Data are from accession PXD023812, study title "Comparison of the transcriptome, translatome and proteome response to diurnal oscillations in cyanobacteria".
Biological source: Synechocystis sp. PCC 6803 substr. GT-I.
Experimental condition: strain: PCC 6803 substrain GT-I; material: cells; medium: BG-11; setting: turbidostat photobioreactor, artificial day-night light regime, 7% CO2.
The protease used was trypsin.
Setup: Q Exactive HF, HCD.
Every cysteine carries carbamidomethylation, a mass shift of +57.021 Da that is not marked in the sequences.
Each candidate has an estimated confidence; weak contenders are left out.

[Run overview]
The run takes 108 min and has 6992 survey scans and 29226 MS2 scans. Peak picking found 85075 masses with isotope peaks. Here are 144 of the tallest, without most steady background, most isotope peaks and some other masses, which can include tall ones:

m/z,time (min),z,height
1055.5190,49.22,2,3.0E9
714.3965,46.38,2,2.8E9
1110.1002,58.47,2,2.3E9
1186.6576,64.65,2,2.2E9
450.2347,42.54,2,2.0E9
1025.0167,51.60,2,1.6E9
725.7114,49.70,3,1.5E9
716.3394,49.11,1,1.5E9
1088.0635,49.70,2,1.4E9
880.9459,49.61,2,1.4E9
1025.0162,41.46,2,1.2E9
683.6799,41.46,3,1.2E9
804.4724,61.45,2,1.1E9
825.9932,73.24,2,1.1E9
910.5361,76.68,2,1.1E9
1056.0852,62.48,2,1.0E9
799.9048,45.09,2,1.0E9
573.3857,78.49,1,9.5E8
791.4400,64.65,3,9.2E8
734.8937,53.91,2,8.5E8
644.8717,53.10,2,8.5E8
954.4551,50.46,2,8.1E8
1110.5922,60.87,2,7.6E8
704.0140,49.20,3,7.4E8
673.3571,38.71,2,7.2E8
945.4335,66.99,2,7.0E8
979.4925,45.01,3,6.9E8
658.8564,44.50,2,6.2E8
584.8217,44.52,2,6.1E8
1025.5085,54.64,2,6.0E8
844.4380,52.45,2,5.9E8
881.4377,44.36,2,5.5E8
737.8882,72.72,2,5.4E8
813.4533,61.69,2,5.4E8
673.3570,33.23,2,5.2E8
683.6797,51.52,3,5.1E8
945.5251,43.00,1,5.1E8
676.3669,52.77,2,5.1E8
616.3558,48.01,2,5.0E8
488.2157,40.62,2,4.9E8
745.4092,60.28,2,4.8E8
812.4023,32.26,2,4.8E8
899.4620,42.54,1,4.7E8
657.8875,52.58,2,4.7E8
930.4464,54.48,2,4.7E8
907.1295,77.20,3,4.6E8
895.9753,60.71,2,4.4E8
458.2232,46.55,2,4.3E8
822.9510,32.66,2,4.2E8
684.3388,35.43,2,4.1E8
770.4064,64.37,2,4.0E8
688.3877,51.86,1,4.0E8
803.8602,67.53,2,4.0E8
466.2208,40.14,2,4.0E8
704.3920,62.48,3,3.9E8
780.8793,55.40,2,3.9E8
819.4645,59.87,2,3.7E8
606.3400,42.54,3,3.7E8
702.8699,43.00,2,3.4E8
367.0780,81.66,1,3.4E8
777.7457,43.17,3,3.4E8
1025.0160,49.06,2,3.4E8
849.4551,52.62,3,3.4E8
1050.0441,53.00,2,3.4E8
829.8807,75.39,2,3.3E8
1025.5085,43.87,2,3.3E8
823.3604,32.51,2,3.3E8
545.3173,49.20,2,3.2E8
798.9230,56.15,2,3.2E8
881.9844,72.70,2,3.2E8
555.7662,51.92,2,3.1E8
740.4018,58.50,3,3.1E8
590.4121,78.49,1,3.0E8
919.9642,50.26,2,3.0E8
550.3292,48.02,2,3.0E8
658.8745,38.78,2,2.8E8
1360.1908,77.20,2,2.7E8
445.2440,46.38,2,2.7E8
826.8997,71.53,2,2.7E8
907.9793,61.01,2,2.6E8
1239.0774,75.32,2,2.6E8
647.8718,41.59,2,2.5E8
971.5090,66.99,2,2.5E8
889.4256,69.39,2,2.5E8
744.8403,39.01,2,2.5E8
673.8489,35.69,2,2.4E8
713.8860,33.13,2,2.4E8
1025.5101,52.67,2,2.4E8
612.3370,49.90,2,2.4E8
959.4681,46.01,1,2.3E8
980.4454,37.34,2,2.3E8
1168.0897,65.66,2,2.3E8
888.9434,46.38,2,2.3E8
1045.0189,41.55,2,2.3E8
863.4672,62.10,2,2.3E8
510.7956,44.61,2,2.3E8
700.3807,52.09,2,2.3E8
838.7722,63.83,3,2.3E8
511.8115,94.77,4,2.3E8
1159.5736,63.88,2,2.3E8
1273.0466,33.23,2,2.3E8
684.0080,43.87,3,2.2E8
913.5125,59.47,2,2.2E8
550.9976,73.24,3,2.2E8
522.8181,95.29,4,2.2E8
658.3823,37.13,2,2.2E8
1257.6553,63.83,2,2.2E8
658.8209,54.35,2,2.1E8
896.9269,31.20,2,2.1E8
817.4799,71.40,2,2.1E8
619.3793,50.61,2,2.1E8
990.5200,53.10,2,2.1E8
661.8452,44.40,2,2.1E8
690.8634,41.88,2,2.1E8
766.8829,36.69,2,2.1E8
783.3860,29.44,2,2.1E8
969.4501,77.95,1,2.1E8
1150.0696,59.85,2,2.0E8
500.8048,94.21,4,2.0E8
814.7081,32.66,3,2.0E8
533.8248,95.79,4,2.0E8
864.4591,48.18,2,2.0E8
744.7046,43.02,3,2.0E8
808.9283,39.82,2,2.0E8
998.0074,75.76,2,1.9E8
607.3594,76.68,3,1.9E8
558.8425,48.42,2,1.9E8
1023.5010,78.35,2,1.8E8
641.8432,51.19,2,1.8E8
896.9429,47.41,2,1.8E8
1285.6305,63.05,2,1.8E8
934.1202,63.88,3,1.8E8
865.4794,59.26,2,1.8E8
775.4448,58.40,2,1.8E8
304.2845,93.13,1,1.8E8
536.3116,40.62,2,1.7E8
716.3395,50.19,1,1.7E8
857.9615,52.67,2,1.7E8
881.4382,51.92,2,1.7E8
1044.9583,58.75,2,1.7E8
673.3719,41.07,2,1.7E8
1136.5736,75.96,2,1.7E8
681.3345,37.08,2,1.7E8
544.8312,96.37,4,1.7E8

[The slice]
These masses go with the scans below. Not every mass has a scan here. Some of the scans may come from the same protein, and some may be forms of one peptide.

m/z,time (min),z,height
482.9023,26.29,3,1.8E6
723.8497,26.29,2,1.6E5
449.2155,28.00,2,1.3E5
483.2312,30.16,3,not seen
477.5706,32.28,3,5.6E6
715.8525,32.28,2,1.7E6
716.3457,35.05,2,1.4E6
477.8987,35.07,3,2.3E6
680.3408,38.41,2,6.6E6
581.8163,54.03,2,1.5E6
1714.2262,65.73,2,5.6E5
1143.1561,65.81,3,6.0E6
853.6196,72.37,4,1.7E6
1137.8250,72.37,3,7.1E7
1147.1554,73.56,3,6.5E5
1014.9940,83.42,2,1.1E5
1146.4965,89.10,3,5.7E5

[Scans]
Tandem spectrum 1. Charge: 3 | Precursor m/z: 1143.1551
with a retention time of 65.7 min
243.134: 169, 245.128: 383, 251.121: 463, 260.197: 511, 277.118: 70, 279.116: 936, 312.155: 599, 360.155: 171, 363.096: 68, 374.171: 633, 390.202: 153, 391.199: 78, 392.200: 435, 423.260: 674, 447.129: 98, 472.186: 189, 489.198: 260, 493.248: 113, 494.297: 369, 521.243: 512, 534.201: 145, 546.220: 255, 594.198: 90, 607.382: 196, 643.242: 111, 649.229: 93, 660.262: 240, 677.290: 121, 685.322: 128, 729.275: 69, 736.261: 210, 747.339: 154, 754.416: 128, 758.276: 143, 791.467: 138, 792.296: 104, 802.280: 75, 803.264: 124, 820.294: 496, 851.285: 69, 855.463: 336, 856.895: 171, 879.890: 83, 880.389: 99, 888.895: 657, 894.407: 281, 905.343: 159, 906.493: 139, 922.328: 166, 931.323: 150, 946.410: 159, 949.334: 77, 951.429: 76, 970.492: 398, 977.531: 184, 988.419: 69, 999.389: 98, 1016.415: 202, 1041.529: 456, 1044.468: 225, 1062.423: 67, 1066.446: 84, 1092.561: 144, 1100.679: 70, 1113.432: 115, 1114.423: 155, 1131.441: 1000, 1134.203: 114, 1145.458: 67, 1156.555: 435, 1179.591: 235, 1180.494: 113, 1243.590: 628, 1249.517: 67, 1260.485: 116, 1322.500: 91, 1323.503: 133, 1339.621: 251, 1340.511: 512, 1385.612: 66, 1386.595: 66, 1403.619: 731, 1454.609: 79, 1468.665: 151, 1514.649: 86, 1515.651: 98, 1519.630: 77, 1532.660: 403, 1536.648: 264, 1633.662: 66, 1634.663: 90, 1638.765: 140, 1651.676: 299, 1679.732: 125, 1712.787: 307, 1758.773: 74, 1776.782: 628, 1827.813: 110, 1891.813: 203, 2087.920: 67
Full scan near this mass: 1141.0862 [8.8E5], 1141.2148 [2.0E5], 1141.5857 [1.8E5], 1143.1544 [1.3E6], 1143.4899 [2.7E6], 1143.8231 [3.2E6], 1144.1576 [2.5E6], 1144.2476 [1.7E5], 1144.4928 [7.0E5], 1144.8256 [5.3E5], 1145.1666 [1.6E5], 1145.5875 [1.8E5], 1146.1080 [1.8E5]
Best match: MFIEPEFGDNCPVDPFECSDADTM[+15.9949]LAYLK
Match probability: 99%
Not ruled out: n/a
From: Peroxiredoxin sll1621 (sll1621, P73728)
Peaks accounted for: {"243.134": "int. IE", "245.128": "int. PF", "251.121": "a2", "260.197": "y2", "277.118": "int. EF", "279.116": "b2", "312.155": "int. PVD", "360.155": "int. DPF", "363.096": "int. CSD", "374.171": "int. PEF", "390.202": "int. FIE", "392.200": "b3", "423.260": "y3", "447.129": "int. GDNC", "472.186": "int. CPVD", "489.198": "int. DPFE", "493.248": "a4", "494.297": "y4", "521.243": "b4", "534.201": "int. PFEC", "546.220": "int. PEFGD", "607.382": "y5", "660.262": "int. PEFGDN", "685.322": "int. PVDPFE", "736.261": "int. PFECSD", "747.339": "b6", "754.416": "y6", "791.467": "y7-CH4SO", "855.463": "y7", "856.895": "y15-CH4SO²⁺", "879.890": "y15-H2O²⁺", "880.389": "y15-NH3²⁺", "888.895": "y15²⁺", "894.407": "b7", "906.493": "y8-CH4SO", "946.410": "y16²⁺", "951.429": "b8", "970.492": "y8", "977.531": "y9-CH4SO", "1041.529": "y9", "1044.468": "y18²⁺", "1066.446": "b9", "1092.561": "y10-CH4SO", "1156.555": "y10", "1179.591": "y11-CH4SO", "1180.494": "b10", "1243.590": "y11", "1323.503": "b11-NH3", "1339.621": "y12-CH4SO", "1385.612": "y12-H2O", "1386.595": "y12-NH3", "1403.619": "y12", "1468.665": "y13-CH4SO", "1514.649": "y13-H2O", "1515.651": "y13-H2O+i", "1519.630": "b13-NH3", "1532.660": "y13", "1536.648": "b13", "1633.662": "b14-H2O", "1634.663": "b14-NH3", "1651.676": "b14", "1679.732": "y14", "1712.787": "y15-CH4SO", "1758.773": "y15-H2O", "1776.782": "y15", "1827.813": "y16-CH4SO", "1891.813": "y16", "2087.920": "y18"}

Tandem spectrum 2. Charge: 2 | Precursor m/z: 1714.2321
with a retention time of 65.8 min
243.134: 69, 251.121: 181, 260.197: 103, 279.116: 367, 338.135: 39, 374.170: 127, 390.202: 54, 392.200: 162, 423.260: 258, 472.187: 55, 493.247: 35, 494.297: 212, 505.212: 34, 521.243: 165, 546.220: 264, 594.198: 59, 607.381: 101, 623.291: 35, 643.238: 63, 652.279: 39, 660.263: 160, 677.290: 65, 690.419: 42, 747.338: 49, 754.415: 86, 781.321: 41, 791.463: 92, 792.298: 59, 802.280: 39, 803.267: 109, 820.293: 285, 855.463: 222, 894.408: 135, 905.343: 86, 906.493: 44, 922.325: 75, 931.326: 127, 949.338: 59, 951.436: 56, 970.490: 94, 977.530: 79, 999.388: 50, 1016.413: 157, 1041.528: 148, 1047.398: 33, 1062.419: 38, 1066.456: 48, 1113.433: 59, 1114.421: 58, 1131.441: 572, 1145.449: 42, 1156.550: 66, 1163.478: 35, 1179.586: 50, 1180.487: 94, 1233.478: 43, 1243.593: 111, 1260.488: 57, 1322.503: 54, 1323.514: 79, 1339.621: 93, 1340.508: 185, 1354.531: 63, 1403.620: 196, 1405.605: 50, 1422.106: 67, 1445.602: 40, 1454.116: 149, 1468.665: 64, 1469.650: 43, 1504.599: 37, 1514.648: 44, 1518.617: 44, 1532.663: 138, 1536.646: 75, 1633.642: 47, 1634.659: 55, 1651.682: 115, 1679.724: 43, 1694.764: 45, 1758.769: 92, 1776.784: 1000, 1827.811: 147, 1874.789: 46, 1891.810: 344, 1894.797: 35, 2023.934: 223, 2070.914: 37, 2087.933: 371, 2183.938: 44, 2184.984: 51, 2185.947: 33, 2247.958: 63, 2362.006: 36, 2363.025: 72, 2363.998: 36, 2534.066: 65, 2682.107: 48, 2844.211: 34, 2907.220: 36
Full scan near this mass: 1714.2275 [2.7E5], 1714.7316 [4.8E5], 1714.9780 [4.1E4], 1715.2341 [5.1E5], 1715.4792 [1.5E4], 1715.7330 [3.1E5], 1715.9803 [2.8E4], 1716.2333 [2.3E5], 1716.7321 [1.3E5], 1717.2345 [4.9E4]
The same neutral mass as scan 1, in a different charge state and at about the same time. Recurring here: that scan's y10, y11, y12, y13, y14, y15, y16 and y18.
Best match: MFIEPEFGDNCPVDPFECSDADTM[+15.9949]LAYLK
Match probability: 99%
Not ruled out: n/a
From: Peroxiredoxin sll1621 (sll1621, P73728)
Peaks accounted for: {"243.134": "int. IE", "251.121": "a2", "260.197": "y2", "279.116": "b2", "374.170": "int. PEF", "390.202": "int. FIE", "392.200": "b3", "423.260": "y3", "472.187": "int. CPVD", "493.247": "a4", "494.297": "y4", "521.243": "b4", "546.220": "int. PEFGD", "607.381": "y5", "660.263": "int. PEFGDN", "690.419": "y6-CH4SO", "747.338": "b6", "754.415": "y6", "791.463": "y7-CH4SO", "855.463": "y7", "894.408": "b7", "906.493": "y8-CH4SO", "951.436": "b8", "970.490": "y8", "977.530": "y9-CH4SO", "1041.528": "y9", "1066.456": "b9", "1156.550": "y10", "1163.478": "b10-NH3", "1179.586": "y11-CH4SO", "1243.593": "y11", "1339.621": "y12-CH4SO", "1403.620": "y12", "1422.106": "y25-CH4SO²⁺", "1445.602": "y25-NH3²⁺", "1454.116": "y25²⁺", "1468.665": "y13-CH4SO", "1514.648": "y13-H2O", "1532.663": "y13", "1536.646": "b13", "1634.659": "b14-NH3", "1651.682": "b14", "1679.724": "y14", "1758.769": "y15-H2O", "1776.784": "y15", "1827.811": "y16-CH4SO", "1874.789": "y16-NH3", "1891.810": "y16", "2023.934": "y18-CH4SO", "2070.914": "y18-NH3", "2087.933": "y18", "2247.958": "y19", "2362.006": "y20", "2363.025": "y20+i", "2534.066": "y22", "2907.220": "y25"}

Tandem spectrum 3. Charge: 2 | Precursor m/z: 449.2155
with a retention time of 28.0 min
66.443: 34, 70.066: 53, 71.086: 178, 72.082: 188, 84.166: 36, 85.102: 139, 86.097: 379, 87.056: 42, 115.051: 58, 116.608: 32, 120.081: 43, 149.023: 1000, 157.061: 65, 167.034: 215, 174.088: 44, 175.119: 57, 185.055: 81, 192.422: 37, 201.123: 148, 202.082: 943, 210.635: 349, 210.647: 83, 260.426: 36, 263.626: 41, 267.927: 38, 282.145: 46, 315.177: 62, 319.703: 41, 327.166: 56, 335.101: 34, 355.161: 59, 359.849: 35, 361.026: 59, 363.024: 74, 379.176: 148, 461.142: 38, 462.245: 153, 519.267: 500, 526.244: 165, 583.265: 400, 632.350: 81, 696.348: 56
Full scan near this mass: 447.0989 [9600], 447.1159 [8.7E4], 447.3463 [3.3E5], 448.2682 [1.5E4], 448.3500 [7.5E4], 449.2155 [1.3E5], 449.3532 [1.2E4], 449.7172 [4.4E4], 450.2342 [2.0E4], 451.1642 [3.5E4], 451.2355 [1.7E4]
Best match: SNLGFGM[+15.9949]R
Match probability: 99%
Not ruled out: n/a
From: Peroxiredoxin sll1621 (sll1621, P73728)
Peaks accounted for: {"86.097": "immonium L/I", "87.056": "immonium N", "120.081": "immonium F", "174.088": "a2", "175.119": "y1", "185.055": "b2-NH3", "202.082": "b2", "263.626": "y4²⁺", "315.177": "y3-CH4SO", "355.161": "b4-NH3", "379.176": "y3", "462.245": "y4-CH4SO", "519.267": "y5-CH4SO", "526.244": "y4", "583.265": "y5", "632.350": "y6-CH4SO", "696.348": "y6"}

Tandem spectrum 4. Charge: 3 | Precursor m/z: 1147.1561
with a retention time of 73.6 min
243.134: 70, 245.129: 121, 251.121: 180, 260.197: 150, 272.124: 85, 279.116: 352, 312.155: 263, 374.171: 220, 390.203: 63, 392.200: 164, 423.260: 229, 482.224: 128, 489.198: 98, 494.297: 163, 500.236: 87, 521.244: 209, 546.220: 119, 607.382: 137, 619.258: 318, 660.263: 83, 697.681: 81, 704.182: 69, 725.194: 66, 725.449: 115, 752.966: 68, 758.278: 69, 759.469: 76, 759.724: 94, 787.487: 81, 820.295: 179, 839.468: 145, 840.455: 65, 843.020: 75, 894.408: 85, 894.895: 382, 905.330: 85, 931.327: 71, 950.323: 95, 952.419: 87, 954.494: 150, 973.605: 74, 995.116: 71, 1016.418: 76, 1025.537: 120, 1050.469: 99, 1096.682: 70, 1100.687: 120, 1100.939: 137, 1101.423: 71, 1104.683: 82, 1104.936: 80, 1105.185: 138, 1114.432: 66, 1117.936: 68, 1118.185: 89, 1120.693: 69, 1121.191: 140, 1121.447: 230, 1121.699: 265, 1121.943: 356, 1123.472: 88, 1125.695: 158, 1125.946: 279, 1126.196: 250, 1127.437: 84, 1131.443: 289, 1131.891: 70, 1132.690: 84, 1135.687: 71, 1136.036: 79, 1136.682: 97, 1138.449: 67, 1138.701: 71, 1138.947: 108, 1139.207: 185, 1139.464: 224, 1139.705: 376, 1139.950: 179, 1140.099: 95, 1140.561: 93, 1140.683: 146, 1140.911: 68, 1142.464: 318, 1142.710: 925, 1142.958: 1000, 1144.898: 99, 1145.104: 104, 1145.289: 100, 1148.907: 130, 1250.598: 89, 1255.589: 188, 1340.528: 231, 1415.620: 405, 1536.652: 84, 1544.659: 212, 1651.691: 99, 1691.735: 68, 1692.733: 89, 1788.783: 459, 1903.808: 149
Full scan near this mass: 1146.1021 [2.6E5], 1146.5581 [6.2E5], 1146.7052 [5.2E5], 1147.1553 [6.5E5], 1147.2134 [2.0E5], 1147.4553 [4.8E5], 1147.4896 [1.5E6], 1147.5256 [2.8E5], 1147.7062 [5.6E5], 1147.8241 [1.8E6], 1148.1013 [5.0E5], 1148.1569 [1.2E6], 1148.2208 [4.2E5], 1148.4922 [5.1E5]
Compared with scan 2, the neutral mass is about 12.00 Da heavier. Recurring here: scan 2's b4, b7, b13, b14, y2, y3, y4 and y5. Moved by the same mass: that scan's y11 to 1255.589, y12 to 1415.620, y13 to 1544.659, y14 to 1691.735, y15 to 1788.783.
Best match: MFIEPEFGDNCPVDPFECS[+27.9949]DADTMLAYLK
Match probability: 90%
Not ruled out: n/a
From: Peroxiredoxin sll1621 (sll1621, P73728)
Peaks accounted for: {"251.121": "a2", "260.197": "y2", "279.116": "b2", "312.155": "int. PVD", "374.171": "int. PEF", "390.203": "int. FIE", "392.200": "b3", "423.260": "y3", "489.198": "int. DPFE", "494.297": "y4", "521.244": "b4", "546.220": "int. PEFGD", "607.382": "y5", "660.263": "int. PEFGDN", "839.468": "y7", "894.408": "b7", "894.895": "y15²⁺", "954.494": "y8", "1025.537": "y9", "1050.469": "y18²⁺", "1140.561": "y10", "1255.589": "y11", "1340.528": "b11", "1415.620": "y12", "1536.652": "b13", "1544.659": "y13", "1651.691": "b14", "1691.735": "y14", "1692.733": "y14+i", "1788.783": "y15", "1903.808": "y16"}

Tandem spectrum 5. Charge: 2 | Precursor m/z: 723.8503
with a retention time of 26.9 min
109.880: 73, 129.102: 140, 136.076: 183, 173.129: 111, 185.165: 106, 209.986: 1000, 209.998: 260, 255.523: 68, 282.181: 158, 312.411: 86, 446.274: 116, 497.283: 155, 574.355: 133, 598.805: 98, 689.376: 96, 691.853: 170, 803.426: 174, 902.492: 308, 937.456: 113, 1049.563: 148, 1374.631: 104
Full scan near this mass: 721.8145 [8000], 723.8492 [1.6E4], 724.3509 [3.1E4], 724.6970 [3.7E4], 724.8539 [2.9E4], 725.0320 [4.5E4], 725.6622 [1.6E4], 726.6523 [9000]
Best match: YSM[+15.9949]FVNDGKIEK
Match probability: 99%
Not ruled out: n/a
From: Peroxiredoxin sll1621 (sll1621, P73728)
Peaks accounted for: {"129.102": "y1-H2O", "136.076": "immonium Y", "574.355": "y5", "598.805": "y10²⁺", "689.376": "y6", "691.853": "p-CH4SO²⁺", "803.426": "y7", "902.492": "y8", "1049.563": "y9"}

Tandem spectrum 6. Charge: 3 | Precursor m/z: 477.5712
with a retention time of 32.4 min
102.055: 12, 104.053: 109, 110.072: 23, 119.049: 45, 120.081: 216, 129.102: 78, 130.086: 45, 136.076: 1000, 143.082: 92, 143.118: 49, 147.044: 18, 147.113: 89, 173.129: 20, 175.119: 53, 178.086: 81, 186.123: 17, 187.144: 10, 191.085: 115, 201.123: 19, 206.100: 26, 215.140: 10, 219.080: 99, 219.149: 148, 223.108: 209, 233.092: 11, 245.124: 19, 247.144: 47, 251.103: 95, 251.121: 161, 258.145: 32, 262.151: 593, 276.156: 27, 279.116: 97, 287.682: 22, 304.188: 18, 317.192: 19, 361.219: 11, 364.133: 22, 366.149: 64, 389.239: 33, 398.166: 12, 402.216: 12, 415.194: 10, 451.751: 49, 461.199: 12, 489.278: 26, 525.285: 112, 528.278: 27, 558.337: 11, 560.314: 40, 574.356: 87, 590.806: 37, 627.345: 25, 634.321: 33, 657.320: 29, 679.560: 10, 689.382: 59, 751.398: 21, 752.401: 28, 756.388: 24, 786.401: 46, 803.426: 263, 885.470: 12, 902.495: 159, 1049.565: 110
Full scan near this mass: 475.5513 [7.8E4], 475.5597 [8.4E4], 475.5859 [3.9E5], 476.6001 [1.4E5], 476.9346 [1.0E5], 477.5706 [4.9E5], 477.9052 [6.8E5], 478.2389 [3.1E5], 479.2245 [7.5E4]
Compared with scan 5, the neutral mass is about 15.99 Da lighter. The peaks in common include that scan's y5, y6, y7, y8 and y9. Shifted by that mass, divided by the ion's charge: scan 5's y10²⁺ to 590.806.
Best match: YSMFVNDGKIEK
Match probability: 99%
Not ruled out: n/a
From: Peroxiredoxin sll1621 (sll1621, P73728)
Peaks accounted for: {"102.055": "immonium E", "104.053": "immonium M", "120.081": "immonium F", "129.102": "y1-H2O", "130.086": "y1-NH3", "136.076": "immonium Y", "147.113": "y1", "186.123": "int. GK", "191.085": "int. SM-CO", "219.080": "int. SM", "219.149": "int. FV-CO", "223.108": "a2", "233.092": "b2-H2O", "247.144": "int. FV", "251.103": "b2", "251.121": "int. MF-CO", "258.145": "y2-H2O", "276.156": "y2", "279.116": "int. MF", "287.682": "y5²⁺", "364.133": "b3-H2O", "366.149": "int. SMF", "389.239": "y3", "402.216": "y7²⁺", "415.194": "int. NDGK", "451.751": "y8²⁺", "525.285": "y9²⁺", "574.356": "y5", "590.806": "y10²⁺", "634.321": "y11²⁺", "689.382": "y6", "786.401": "y7-NH3", "803.426": "y7", "885.470": "y8-NH3", "902.495": "y8", "1049.565": "y9"}

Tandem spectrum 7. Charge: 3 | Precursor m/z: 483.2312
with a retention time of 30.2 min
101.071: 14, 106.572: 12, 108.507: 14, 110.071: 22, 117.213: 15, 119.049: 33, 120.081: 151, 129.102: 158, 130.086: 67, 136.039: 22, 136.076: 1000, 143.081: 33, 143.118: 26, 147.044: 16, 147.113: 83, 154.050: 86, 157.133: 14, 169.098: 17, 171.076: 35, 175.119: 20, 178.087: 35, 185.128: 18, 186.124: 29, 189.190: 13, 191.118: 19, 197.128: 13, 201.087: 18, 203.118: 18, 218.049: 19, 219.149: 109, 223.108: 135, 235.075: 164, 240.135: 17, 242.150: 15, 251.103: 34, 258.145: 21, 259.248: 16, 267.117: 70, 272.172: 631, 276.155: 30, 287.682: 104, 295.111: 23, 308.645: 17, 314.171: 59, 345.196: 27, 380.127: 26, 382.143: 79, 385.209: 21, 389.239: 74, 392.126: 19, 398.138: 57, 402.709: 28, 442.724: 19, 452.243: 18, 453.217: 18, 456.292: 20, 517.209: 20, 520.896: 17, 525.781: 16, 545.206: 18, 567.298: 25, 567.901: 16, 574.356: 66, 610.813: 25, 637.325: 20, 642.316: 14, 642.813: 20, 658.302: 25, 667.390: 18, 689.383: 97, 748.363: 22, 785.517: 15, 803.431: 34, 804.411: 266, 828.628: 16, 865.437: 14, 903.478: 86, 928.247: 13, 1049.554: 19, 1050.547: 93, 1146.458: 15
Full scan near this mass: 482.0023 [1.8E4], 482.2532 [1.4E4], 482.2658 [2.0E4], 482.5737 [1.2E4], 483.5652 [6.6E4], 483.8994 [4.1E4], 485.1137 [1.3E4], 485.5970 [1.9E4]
Compared with scan 5, this peptide measures about 0.99 Da heavier. Recurring here: scan 5's y5 and y6. Shifted by that mass: scan 5's y7 to 804.411, y8 to 903.478, y9 to 1050.547.
Best match: YSM[+15.9949]FVN[+0.9840]DGKIEK
Match probability: 99%
Not ruled out: n/a
From: Peroxiredoxin sll1621 (sll1621, P73728)
Peaks accounted for: {"120.081": "immonium F", "129.102": "y1-H2O", "130.086": "y1-NH3", "136.076": "immonium Y", "147.113": "y1", "186.124": "int. GK", "223.108": "a2", "235.075": "int. SM[+15.9949]", "251.103": "b2", "258.145": "y2-H2O", "267.117": "int. M[+15.9949]F-CO", "276.155": "y2", "287.682": "y5²⁺", "295.111": "int. M[+15.9949]F", "345.196": "y6²⁺", "380.127": "b3-H2O", "382.143": "int. SM[+15.9949]F", "389.239": "y3", "398.138": "b3", "402.709": "y7²⁺", "452.243": "y8²⁺", "517.209": "a4", "525.781": "y9²⁺", "545.206": "b4", "574.356": "y5", "610.813": "y11-CH4SO²⁺", "642.813": "y11²⁺", "689.383": "y6", "804.411": "y7", "903.478": "y8", "1050.547": "y9"}

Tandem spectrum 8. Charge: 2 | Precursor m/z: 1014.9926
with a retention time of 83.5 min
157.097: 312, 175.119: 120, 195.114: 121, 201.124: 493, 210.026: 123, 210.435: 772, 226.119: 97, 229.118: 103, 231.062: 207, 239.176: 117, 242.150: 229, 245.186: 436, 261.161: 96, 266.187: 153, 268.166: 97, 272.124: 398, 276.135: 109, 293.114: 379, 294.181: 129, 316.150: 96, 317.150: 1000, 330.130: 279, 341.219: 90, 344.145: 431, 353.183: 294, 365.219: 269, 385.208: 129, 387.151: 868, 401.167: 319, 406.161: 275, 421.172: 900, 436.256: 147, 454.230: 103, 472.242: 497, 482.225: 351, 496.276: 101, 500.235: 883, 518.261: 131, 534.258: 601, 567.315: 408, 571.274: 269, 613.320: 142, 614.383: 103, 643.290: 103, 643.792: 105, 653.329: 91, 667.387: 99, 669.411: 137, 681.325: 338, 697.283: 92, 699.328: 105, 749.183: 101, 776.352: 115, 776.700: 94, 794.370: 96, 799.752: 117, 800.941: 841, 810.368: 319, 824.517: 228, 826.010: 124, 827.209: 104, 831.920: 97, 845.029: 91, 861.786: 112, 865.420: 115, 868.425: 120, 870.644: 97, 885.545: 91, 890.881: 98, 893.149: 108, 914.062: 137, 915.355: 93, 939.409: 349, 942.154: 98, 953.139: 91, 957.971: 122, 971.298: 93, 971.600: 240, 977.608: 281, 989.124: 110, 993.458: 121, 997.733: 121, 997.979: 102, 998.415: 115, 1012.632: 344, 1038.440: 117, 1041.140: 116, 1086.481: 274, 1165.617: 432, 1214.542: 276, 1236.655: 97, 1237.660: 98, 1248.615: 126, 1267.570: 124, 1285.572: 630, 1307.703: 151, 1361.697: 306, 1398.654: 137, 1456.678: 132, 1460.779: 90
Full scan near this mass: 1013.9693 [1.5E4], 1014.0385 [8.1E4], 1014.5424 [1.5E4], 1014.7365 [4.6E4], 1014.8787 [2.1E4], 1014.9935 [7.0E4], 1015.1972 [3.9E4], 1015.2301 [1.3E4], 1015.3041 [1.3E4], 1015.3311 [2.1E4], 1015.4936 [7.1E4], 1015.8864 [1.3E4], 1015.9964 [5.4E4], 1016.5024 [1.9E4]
Best match: YEQLFEEFQALGVDDII
Match probability: 99%
Not ruled out: n/a
From: Peroxiredoxin sll1621 (sll1621, P73728)
Peaks accounted for: {"242.150": "int. ALG", "245.186": "y2", "272.124": "int. GVD", "293.114": "b2", "330.130": "int. VDD", "341.219": "int. ALGV", "344.145": "int. DDI", "385.208": "int. LGVD", "387.151": "int. GVDD", "406.161": "int. FEE", "421.172": "b3", "518.261": "int. EQLF", "534.258": "b4", "613.320": "y6-H2O", "653.329": "a5", "681.325": "b5", "810.368": "b6", "939.409": "b7", "1086.481": "b8", "1214.542": "b9", "1267.570": "b10-H2O", "1285.572": "b10", "1398.654": "b11"}

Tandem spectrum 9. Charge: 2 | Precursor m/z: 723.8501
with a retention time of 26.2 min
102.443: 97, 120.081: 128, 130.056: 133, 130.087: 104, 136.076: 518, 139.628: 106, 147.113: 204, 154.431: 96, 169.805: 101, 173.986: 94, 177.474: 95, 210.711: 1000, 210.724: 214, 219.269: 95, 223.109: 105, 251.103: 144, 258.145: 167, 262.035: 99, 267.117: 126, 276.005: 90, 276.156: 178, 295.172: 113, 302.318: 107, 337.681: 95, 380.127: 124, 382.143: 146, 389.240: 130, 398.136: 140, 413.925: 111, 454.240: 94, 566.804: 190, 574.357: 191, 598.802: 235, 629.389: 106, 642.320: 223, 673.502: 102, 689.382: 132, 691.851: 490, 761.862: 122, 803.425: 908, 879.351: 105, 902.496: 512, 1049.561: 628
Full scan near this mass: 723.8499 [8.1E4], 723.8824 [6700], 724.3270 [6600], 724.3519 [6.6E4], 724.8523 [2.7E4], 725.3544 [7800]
The same precursor as scan 5. The peaks in common include scan 5's y5, y6, y7, y8, y9 and y10²⁺.
Best match: YSM[+15.9949]FVNDGKIEK
Match probability: 99%
Not ruled out: n/a
From: Peroxiredoxin sll1621 (sll1621, P73728)
Peaks accounted for: {"120.081": "immonium F", "130.087": "y1-NH3", "136.076": "immonium Y", "147.113": "y1", "223.109": "a2", "251.103": "b2", "258.145": "y2-H2O", "276.156": "y2", "380.127": "b3-H2O", "382.143": "int. SM[+15.9949]F", "389.240": "y3", "398.136": "b3", "566.804": "y10-CH4SO²⁺", "574.357": "y5", "598.802": "y10²⁺", "642.320": "y11²⁺", "689.382": "y6", "691.851": "p-CH4SO²⁺", "803.425": "y7", "902.496": "y8", "1049.561": "y9"}

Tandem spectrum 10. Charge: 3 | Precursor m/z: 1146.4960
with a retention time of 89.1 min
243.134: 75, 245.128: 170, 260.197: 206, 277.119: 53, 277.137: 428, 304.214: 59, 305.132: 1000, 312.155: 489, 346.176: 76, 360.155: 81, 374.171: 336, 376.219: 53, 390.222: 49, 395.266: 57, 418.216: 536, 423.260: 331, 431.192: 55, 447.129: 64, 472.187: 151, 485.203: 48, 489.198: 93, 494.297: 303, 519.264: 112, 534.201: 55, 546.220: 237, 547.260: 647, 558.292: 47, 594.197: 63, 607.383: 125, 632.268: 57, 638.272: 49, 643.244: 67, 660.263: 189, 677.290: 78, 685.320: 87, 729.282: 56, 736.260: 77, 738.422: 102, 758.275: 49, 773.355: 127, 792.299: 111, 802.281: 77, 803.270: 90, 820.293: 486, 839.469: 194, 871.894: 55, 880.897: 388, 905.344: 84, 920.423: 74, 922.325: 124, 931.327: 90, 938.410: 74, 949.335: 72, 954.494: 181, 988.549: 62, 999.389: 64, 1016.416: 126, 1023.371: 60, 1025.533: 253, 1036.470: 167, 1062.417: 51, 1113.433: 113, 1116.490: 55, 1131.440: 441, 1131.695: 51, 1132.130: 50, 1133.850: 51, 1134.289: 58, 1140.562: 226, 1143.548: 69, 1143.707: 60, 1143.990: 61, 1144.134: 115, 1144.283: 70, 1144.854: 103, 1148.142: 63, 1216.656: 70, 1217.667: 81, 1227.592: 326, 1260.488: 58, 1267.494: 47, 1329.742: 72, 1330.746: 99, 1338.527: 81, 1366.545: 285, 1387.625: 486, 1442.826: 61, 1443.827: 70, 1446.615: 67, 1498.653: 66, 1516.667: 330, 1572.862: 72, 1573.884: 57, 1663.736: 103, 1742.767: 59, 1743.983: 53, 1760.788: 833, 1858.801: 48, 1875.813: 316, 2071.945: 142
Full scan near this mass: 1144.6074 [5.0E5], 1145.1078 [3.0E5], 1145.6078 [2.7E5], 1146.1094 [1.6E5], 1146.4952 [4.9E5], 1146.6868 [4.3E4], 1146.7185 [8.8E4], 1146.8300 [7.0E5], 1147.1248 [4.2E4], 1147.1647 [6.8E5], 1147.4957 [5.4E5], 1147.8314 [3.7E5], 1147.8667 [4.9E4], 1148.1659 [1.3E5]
Relative to scan 4, this peptide measures about 1.98 Da lighter. Recurring here: scan 4's y2, y3, y4, y5, y7, y8, y9 and y10.
Best match: [+26.0157]-MFIEPEFGDNCPVDPFECSDADTMLAYLK
Match probability: 90%
Not ruled out: n/a
From: Peroxiredoxin sll1621 (sll1621, P73728)
Peaks accounted for: {"243.134": "int. IE", "245.128": "int. PF", "260.197": "y2", "277.119": "int. EF", "277.137": "a2", "305.132": "b2", "312.155": "int. PVD", "360.155": "int. DPF", "374.171": "int. PEF", "390.222": "a3", "418.216": "b3", "423.260": "y3", "431.192": "int. PEFG", "447.129": "int. GDNC", "472.187": "int. CPVD", "489.198": "int. DPFE", "494.297": "y4", "519.264": "a4", "534.201": "int. PFEC", "546.220": "int. PEFGD", "547.260": "b4", "607.383": "y5", "660.263": "int. PEFGDN", "685.320": "int. PVDPFE", "736.260": "int. PFECSD", "738.422": "y6", "773.355": "b6", "839.469": "y7", "871.894": "y15-H2O²⁺", "880.897": "y15²⁺", "920.423": "b7", "938.410": "y16²⁺", "954.494": "y8", "1025.533": "y9", "1036.470": "y18²⁺", "1116.490": "y19²⁺", "1140.562": "y10", "1227.592": "y11", "1366.545": "b11", "1387.625": "y12", "1498.653": "y13-H2O", "1516.667": "y13", "1663.736": "y14", "1742.767": "y15-H2O", "1760.788": "y15", "1858.801": "y16-NH3", "1875.813": "y16", "2071.945": "y18"}

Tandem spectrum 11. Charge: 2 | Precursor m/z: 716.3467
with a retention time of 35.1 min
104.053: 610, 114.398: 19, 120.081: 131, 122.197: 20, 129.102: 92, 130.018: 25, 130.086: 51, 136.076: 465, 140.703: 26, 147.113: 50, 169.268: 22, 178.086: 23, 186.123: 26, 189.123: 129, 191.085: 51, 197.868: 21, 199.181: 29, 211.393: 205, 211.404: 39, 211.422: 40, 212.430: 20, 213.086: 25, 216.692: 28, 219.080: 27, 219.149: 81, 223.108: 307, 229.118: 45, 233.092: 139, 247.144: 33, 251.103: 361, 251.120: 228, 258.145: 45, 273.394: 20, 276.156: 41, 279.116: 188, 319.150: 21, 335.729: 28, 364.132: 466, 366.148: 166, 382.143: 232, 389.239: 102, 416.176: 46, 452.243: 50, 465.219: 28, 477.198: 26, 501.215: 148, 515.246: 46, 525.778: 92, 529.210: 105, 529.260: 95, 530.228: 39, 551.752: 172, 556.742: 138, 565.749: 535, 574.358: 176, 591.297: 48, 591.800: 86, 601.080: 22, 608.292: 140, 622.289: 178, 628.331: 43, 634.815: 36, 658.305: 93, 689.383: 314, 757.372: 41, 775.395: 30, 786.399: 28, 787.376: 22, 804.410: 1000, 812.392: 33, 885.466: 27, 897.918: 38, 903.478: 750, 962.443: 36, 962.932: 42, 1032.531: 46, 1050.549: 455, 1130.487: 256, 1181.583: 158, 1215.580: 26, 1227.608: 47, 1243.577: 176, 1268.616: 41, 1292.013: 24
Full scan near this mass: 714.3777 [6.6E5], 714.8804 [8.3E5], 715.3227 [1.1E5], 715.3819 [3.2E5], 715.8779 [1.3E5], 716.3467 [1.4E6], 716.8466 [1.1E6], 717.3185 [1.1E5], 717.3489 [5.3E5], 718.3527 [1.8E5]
Compared with scan 6, the neutral mass is about 0.99 Da heavier. Recurring here: that scan's b2, y1, y2, y3, y5 and y6. Moved by the same mass, divided by the ion's charge: that scan's y7 to 804.410, y8 to 903.478, y8²⁺ to 452.243, y9 to 1050.549, y9²⁺ to 525.778.
Best match: YSMFVN[+0.9840]DGKIEK
Match probability: 99%
Not ruled out: n/a
From: Peroxiredoxin sll1621 (sll1621, P73728)
Peaks accounted for: {"104.053": "immonium M", "120.081": "immonium F", "129.102": "y1-H2O", "130.086": "y1-NH3", "136.076": "immonium Y", "147.113": "y1", "186.123": "int. GK", "191.085": "int. SM-CO", "219.080": "int. SM", "219.149": "int. FV-CO", "223.108": "a2", "233.092": "b2-H2O", "247.144": "int. FV", "251.103": "b2", "251.120": "int. MF-CO", "258.145": "y2-H2O", "276.156": "y2", "279.116": "int. MF", "364.132": "b3-H2O", "366.148": "int. SMF", "382.143": "b3", "389.239": "y3", "416.176": "int. N[+0.9840]DGK", "452.243": "y8²⁺", "465.219": "int. SMFV", "477.198": "int. FVN[+0.9840]D", "501.215": "a4", "525.778": "y9²⁺", "529.210": "b4", "574.358": "y5", "591.297": "y10²⁺", "634.815": "y11²⁺", "689.383": "y6", "786.399": "y7-H2O", "787.376": "y7-NH3", "804.410": "y7", "885.466": "y8-H2O", "903.478": "y8", "1032.531": "y9-H2O", "1050.549": "y9", "1181.583": "y10", "1268.616": "y11"}

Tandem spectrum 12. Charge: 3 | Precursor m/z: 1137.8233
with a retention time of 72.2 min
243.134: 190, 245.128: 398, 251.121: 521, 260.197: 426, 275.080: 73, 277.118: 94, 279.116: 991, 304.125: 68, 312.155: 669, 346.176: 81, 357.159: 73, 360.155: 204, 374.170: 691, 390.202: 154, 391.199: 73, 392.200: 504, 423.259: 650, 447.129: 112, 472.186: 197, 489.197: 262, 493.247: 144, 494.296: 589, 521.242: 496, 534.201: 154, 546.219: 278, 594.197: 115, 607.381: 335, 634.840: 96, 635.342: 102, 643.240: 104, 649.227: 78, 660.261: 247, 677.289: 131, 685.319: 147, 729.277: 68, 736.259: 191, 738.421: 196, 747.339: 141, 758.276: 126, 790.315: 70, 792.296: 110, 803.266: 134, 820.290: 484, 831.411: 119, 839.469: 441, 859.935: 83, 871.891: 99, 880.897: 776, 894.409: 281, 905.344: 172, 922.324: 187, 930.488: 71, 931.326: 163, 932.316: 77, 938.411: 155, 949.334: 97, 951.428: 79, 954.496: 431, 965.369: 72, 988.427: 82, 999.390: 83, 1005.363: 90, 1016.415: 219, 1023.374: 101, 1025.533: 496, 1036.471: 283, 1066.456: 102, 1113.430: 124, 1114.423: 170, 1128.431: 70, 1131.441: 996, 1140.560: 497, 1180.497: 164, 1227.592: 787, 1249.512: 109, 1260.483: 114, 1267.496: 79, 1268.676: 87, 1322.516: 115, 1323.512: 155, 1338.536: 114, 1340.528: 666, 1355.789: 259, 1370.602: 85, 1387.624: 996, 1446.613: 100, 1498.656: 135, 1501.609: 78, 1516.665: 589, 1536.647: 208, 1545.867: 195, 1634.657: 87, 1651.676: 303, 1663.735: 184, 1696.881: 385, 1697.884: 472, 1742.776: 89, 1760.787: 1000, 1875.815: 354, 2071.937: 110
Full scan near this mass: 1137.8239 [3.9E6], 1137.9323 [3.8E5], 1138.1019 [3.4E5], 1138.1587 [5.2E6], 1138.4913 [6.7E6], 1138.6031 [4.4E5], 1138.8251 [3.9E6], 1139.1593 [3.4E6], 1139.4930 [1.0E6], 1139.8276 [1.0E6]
Compared with scan 1, the neutral mass is about 16.00 Da lighter. Recurring here: that scan's b9, b10, b13, b14, y2, y3, y4 and y5. Shifted by that mass: that scan's y6 to 738.421, y7 to 839.469, y8 to 954.496, y9 to 1025.533, y10 to 1140.560.
Best match: MFIEPEFGDNCPVDPFECSDADTMLAYLK
Match probability: 99%
Not ruled out: n/a
From: Peroxiredoxin sll1621 (sll1621, P73728)
Peaks accounted for: {"243.134": "int. IE", "245.128": "int. PF", "251.121": "a2", "260.197": "y2", "275.080": "int. NC", "277.118": "int. EF", "279.116": "b2", "312.155": "int. PVD", "357.159": "int. CPV", "360.155": "int. DPF", "374.170": "int. PEF", "390.202": "int. FIE", "392.200": "b3", "423.259": "y3", "447.129": "int. GDNC", "472.186": "int. CPVD", "489.197": "int. DPFE", "493.247": "a4", "494.296": "y4", "521.242": "b4", "534.201": "int. PFEC", "546.219": "int. PEFGD", "607.381": "y5", "660.261": "int. PEFGDN", "685.319": "int. PVDPFE", "736.259": "int. PFECSD", "738.421": "y6", "747.339": "b6", "839.469": "y7", "871.891": "y15-H2O²⁺", "880.897": "y15²⁺", "894.409": "b7", "938.411": "y16²⁺", "951.428": "b8", "954.496": "y8", "1025.533": "y9", "1036.471": "y18²⁺", "1066.456": "b9", "1140.560": "y10", "1180.497": "b10", "1227.592": "y11", "1322.516": "b11-H2O", "1323.512": "b11-NH3", "1340.528": "b11", "1370.602": "y12-NH3", "1387.624": "y12", "1498.656": "y13-H2O", "1516.665": "y13", "1536.647": "b13", "1634.657": "b14-NH3", "1651.676": "b14", "1663.735": "y14", "1742.776": "y15-H2O", "1760.787": "y15", "1875.815": "y16", "2071.937": "y18"}

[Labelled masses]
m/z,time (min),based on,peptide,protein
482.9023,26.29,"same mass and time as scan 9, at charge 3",YSM[+15.9949]FVNDGKIEK,sll1621
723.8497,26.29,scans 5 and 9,YSM[+15.9949]FVNDGKIEK,sll1621
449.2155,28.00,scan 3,SNLGFGM[+15.9949]R,sll1621
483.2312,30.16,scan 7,YSM[+15.9949]FVN[+0.9840]DGKIEK,sll1621
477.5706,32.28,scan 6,YSMFVNDGKIEK,sll1621
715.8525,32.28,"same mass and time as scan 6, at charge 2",YSMFVNDGKIEK,sll1621
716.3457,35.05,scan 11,YSMFVN[+0.9840]DGKIEK,sll1621
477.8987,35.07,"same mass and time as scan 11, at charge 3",YSMFVN[+0.9840]DGKIEK,sll1621
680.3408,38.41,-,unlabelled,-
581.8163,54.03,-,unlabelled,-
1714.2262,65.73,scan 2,MFIEPEFGDNCPVDPFECSDADTM[+15.9949]LAYLK,sll1621
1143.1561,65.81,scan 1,MFIEPEFGDNCPVDPFECSDADTM[+15.9949]LAYLK,sll1621
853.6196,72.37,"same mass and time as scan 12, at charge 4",MFIEPEFGDNCPVDPFECSDADTMLAYLK,sll1621
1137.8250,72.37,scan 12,MFIEPEFGDNCPVDPFECSDADTMLAYLK,sll1621
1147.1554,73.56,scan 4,MFIEPEFGDNCPVDPFECS[+27.9949]DADTMLAYLK,sll1621
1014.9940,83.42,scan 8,YEQLFEEFQALGVDDII,sll1621
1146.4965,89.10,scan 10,[+26.0157]-MFIEPEFGDNCPVDPFECSDADTMLAYLK,sll1621

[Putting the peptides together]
- Scans 1, 2, 3, 4, 5, 6, 7, 8, 9, 10, 11 and 12: 4 peptides of Peroxiredoxin sll1621 (sll1621, P73728). These scans cover residues 63-79, 122-129 and 133-173 of its 189 residues.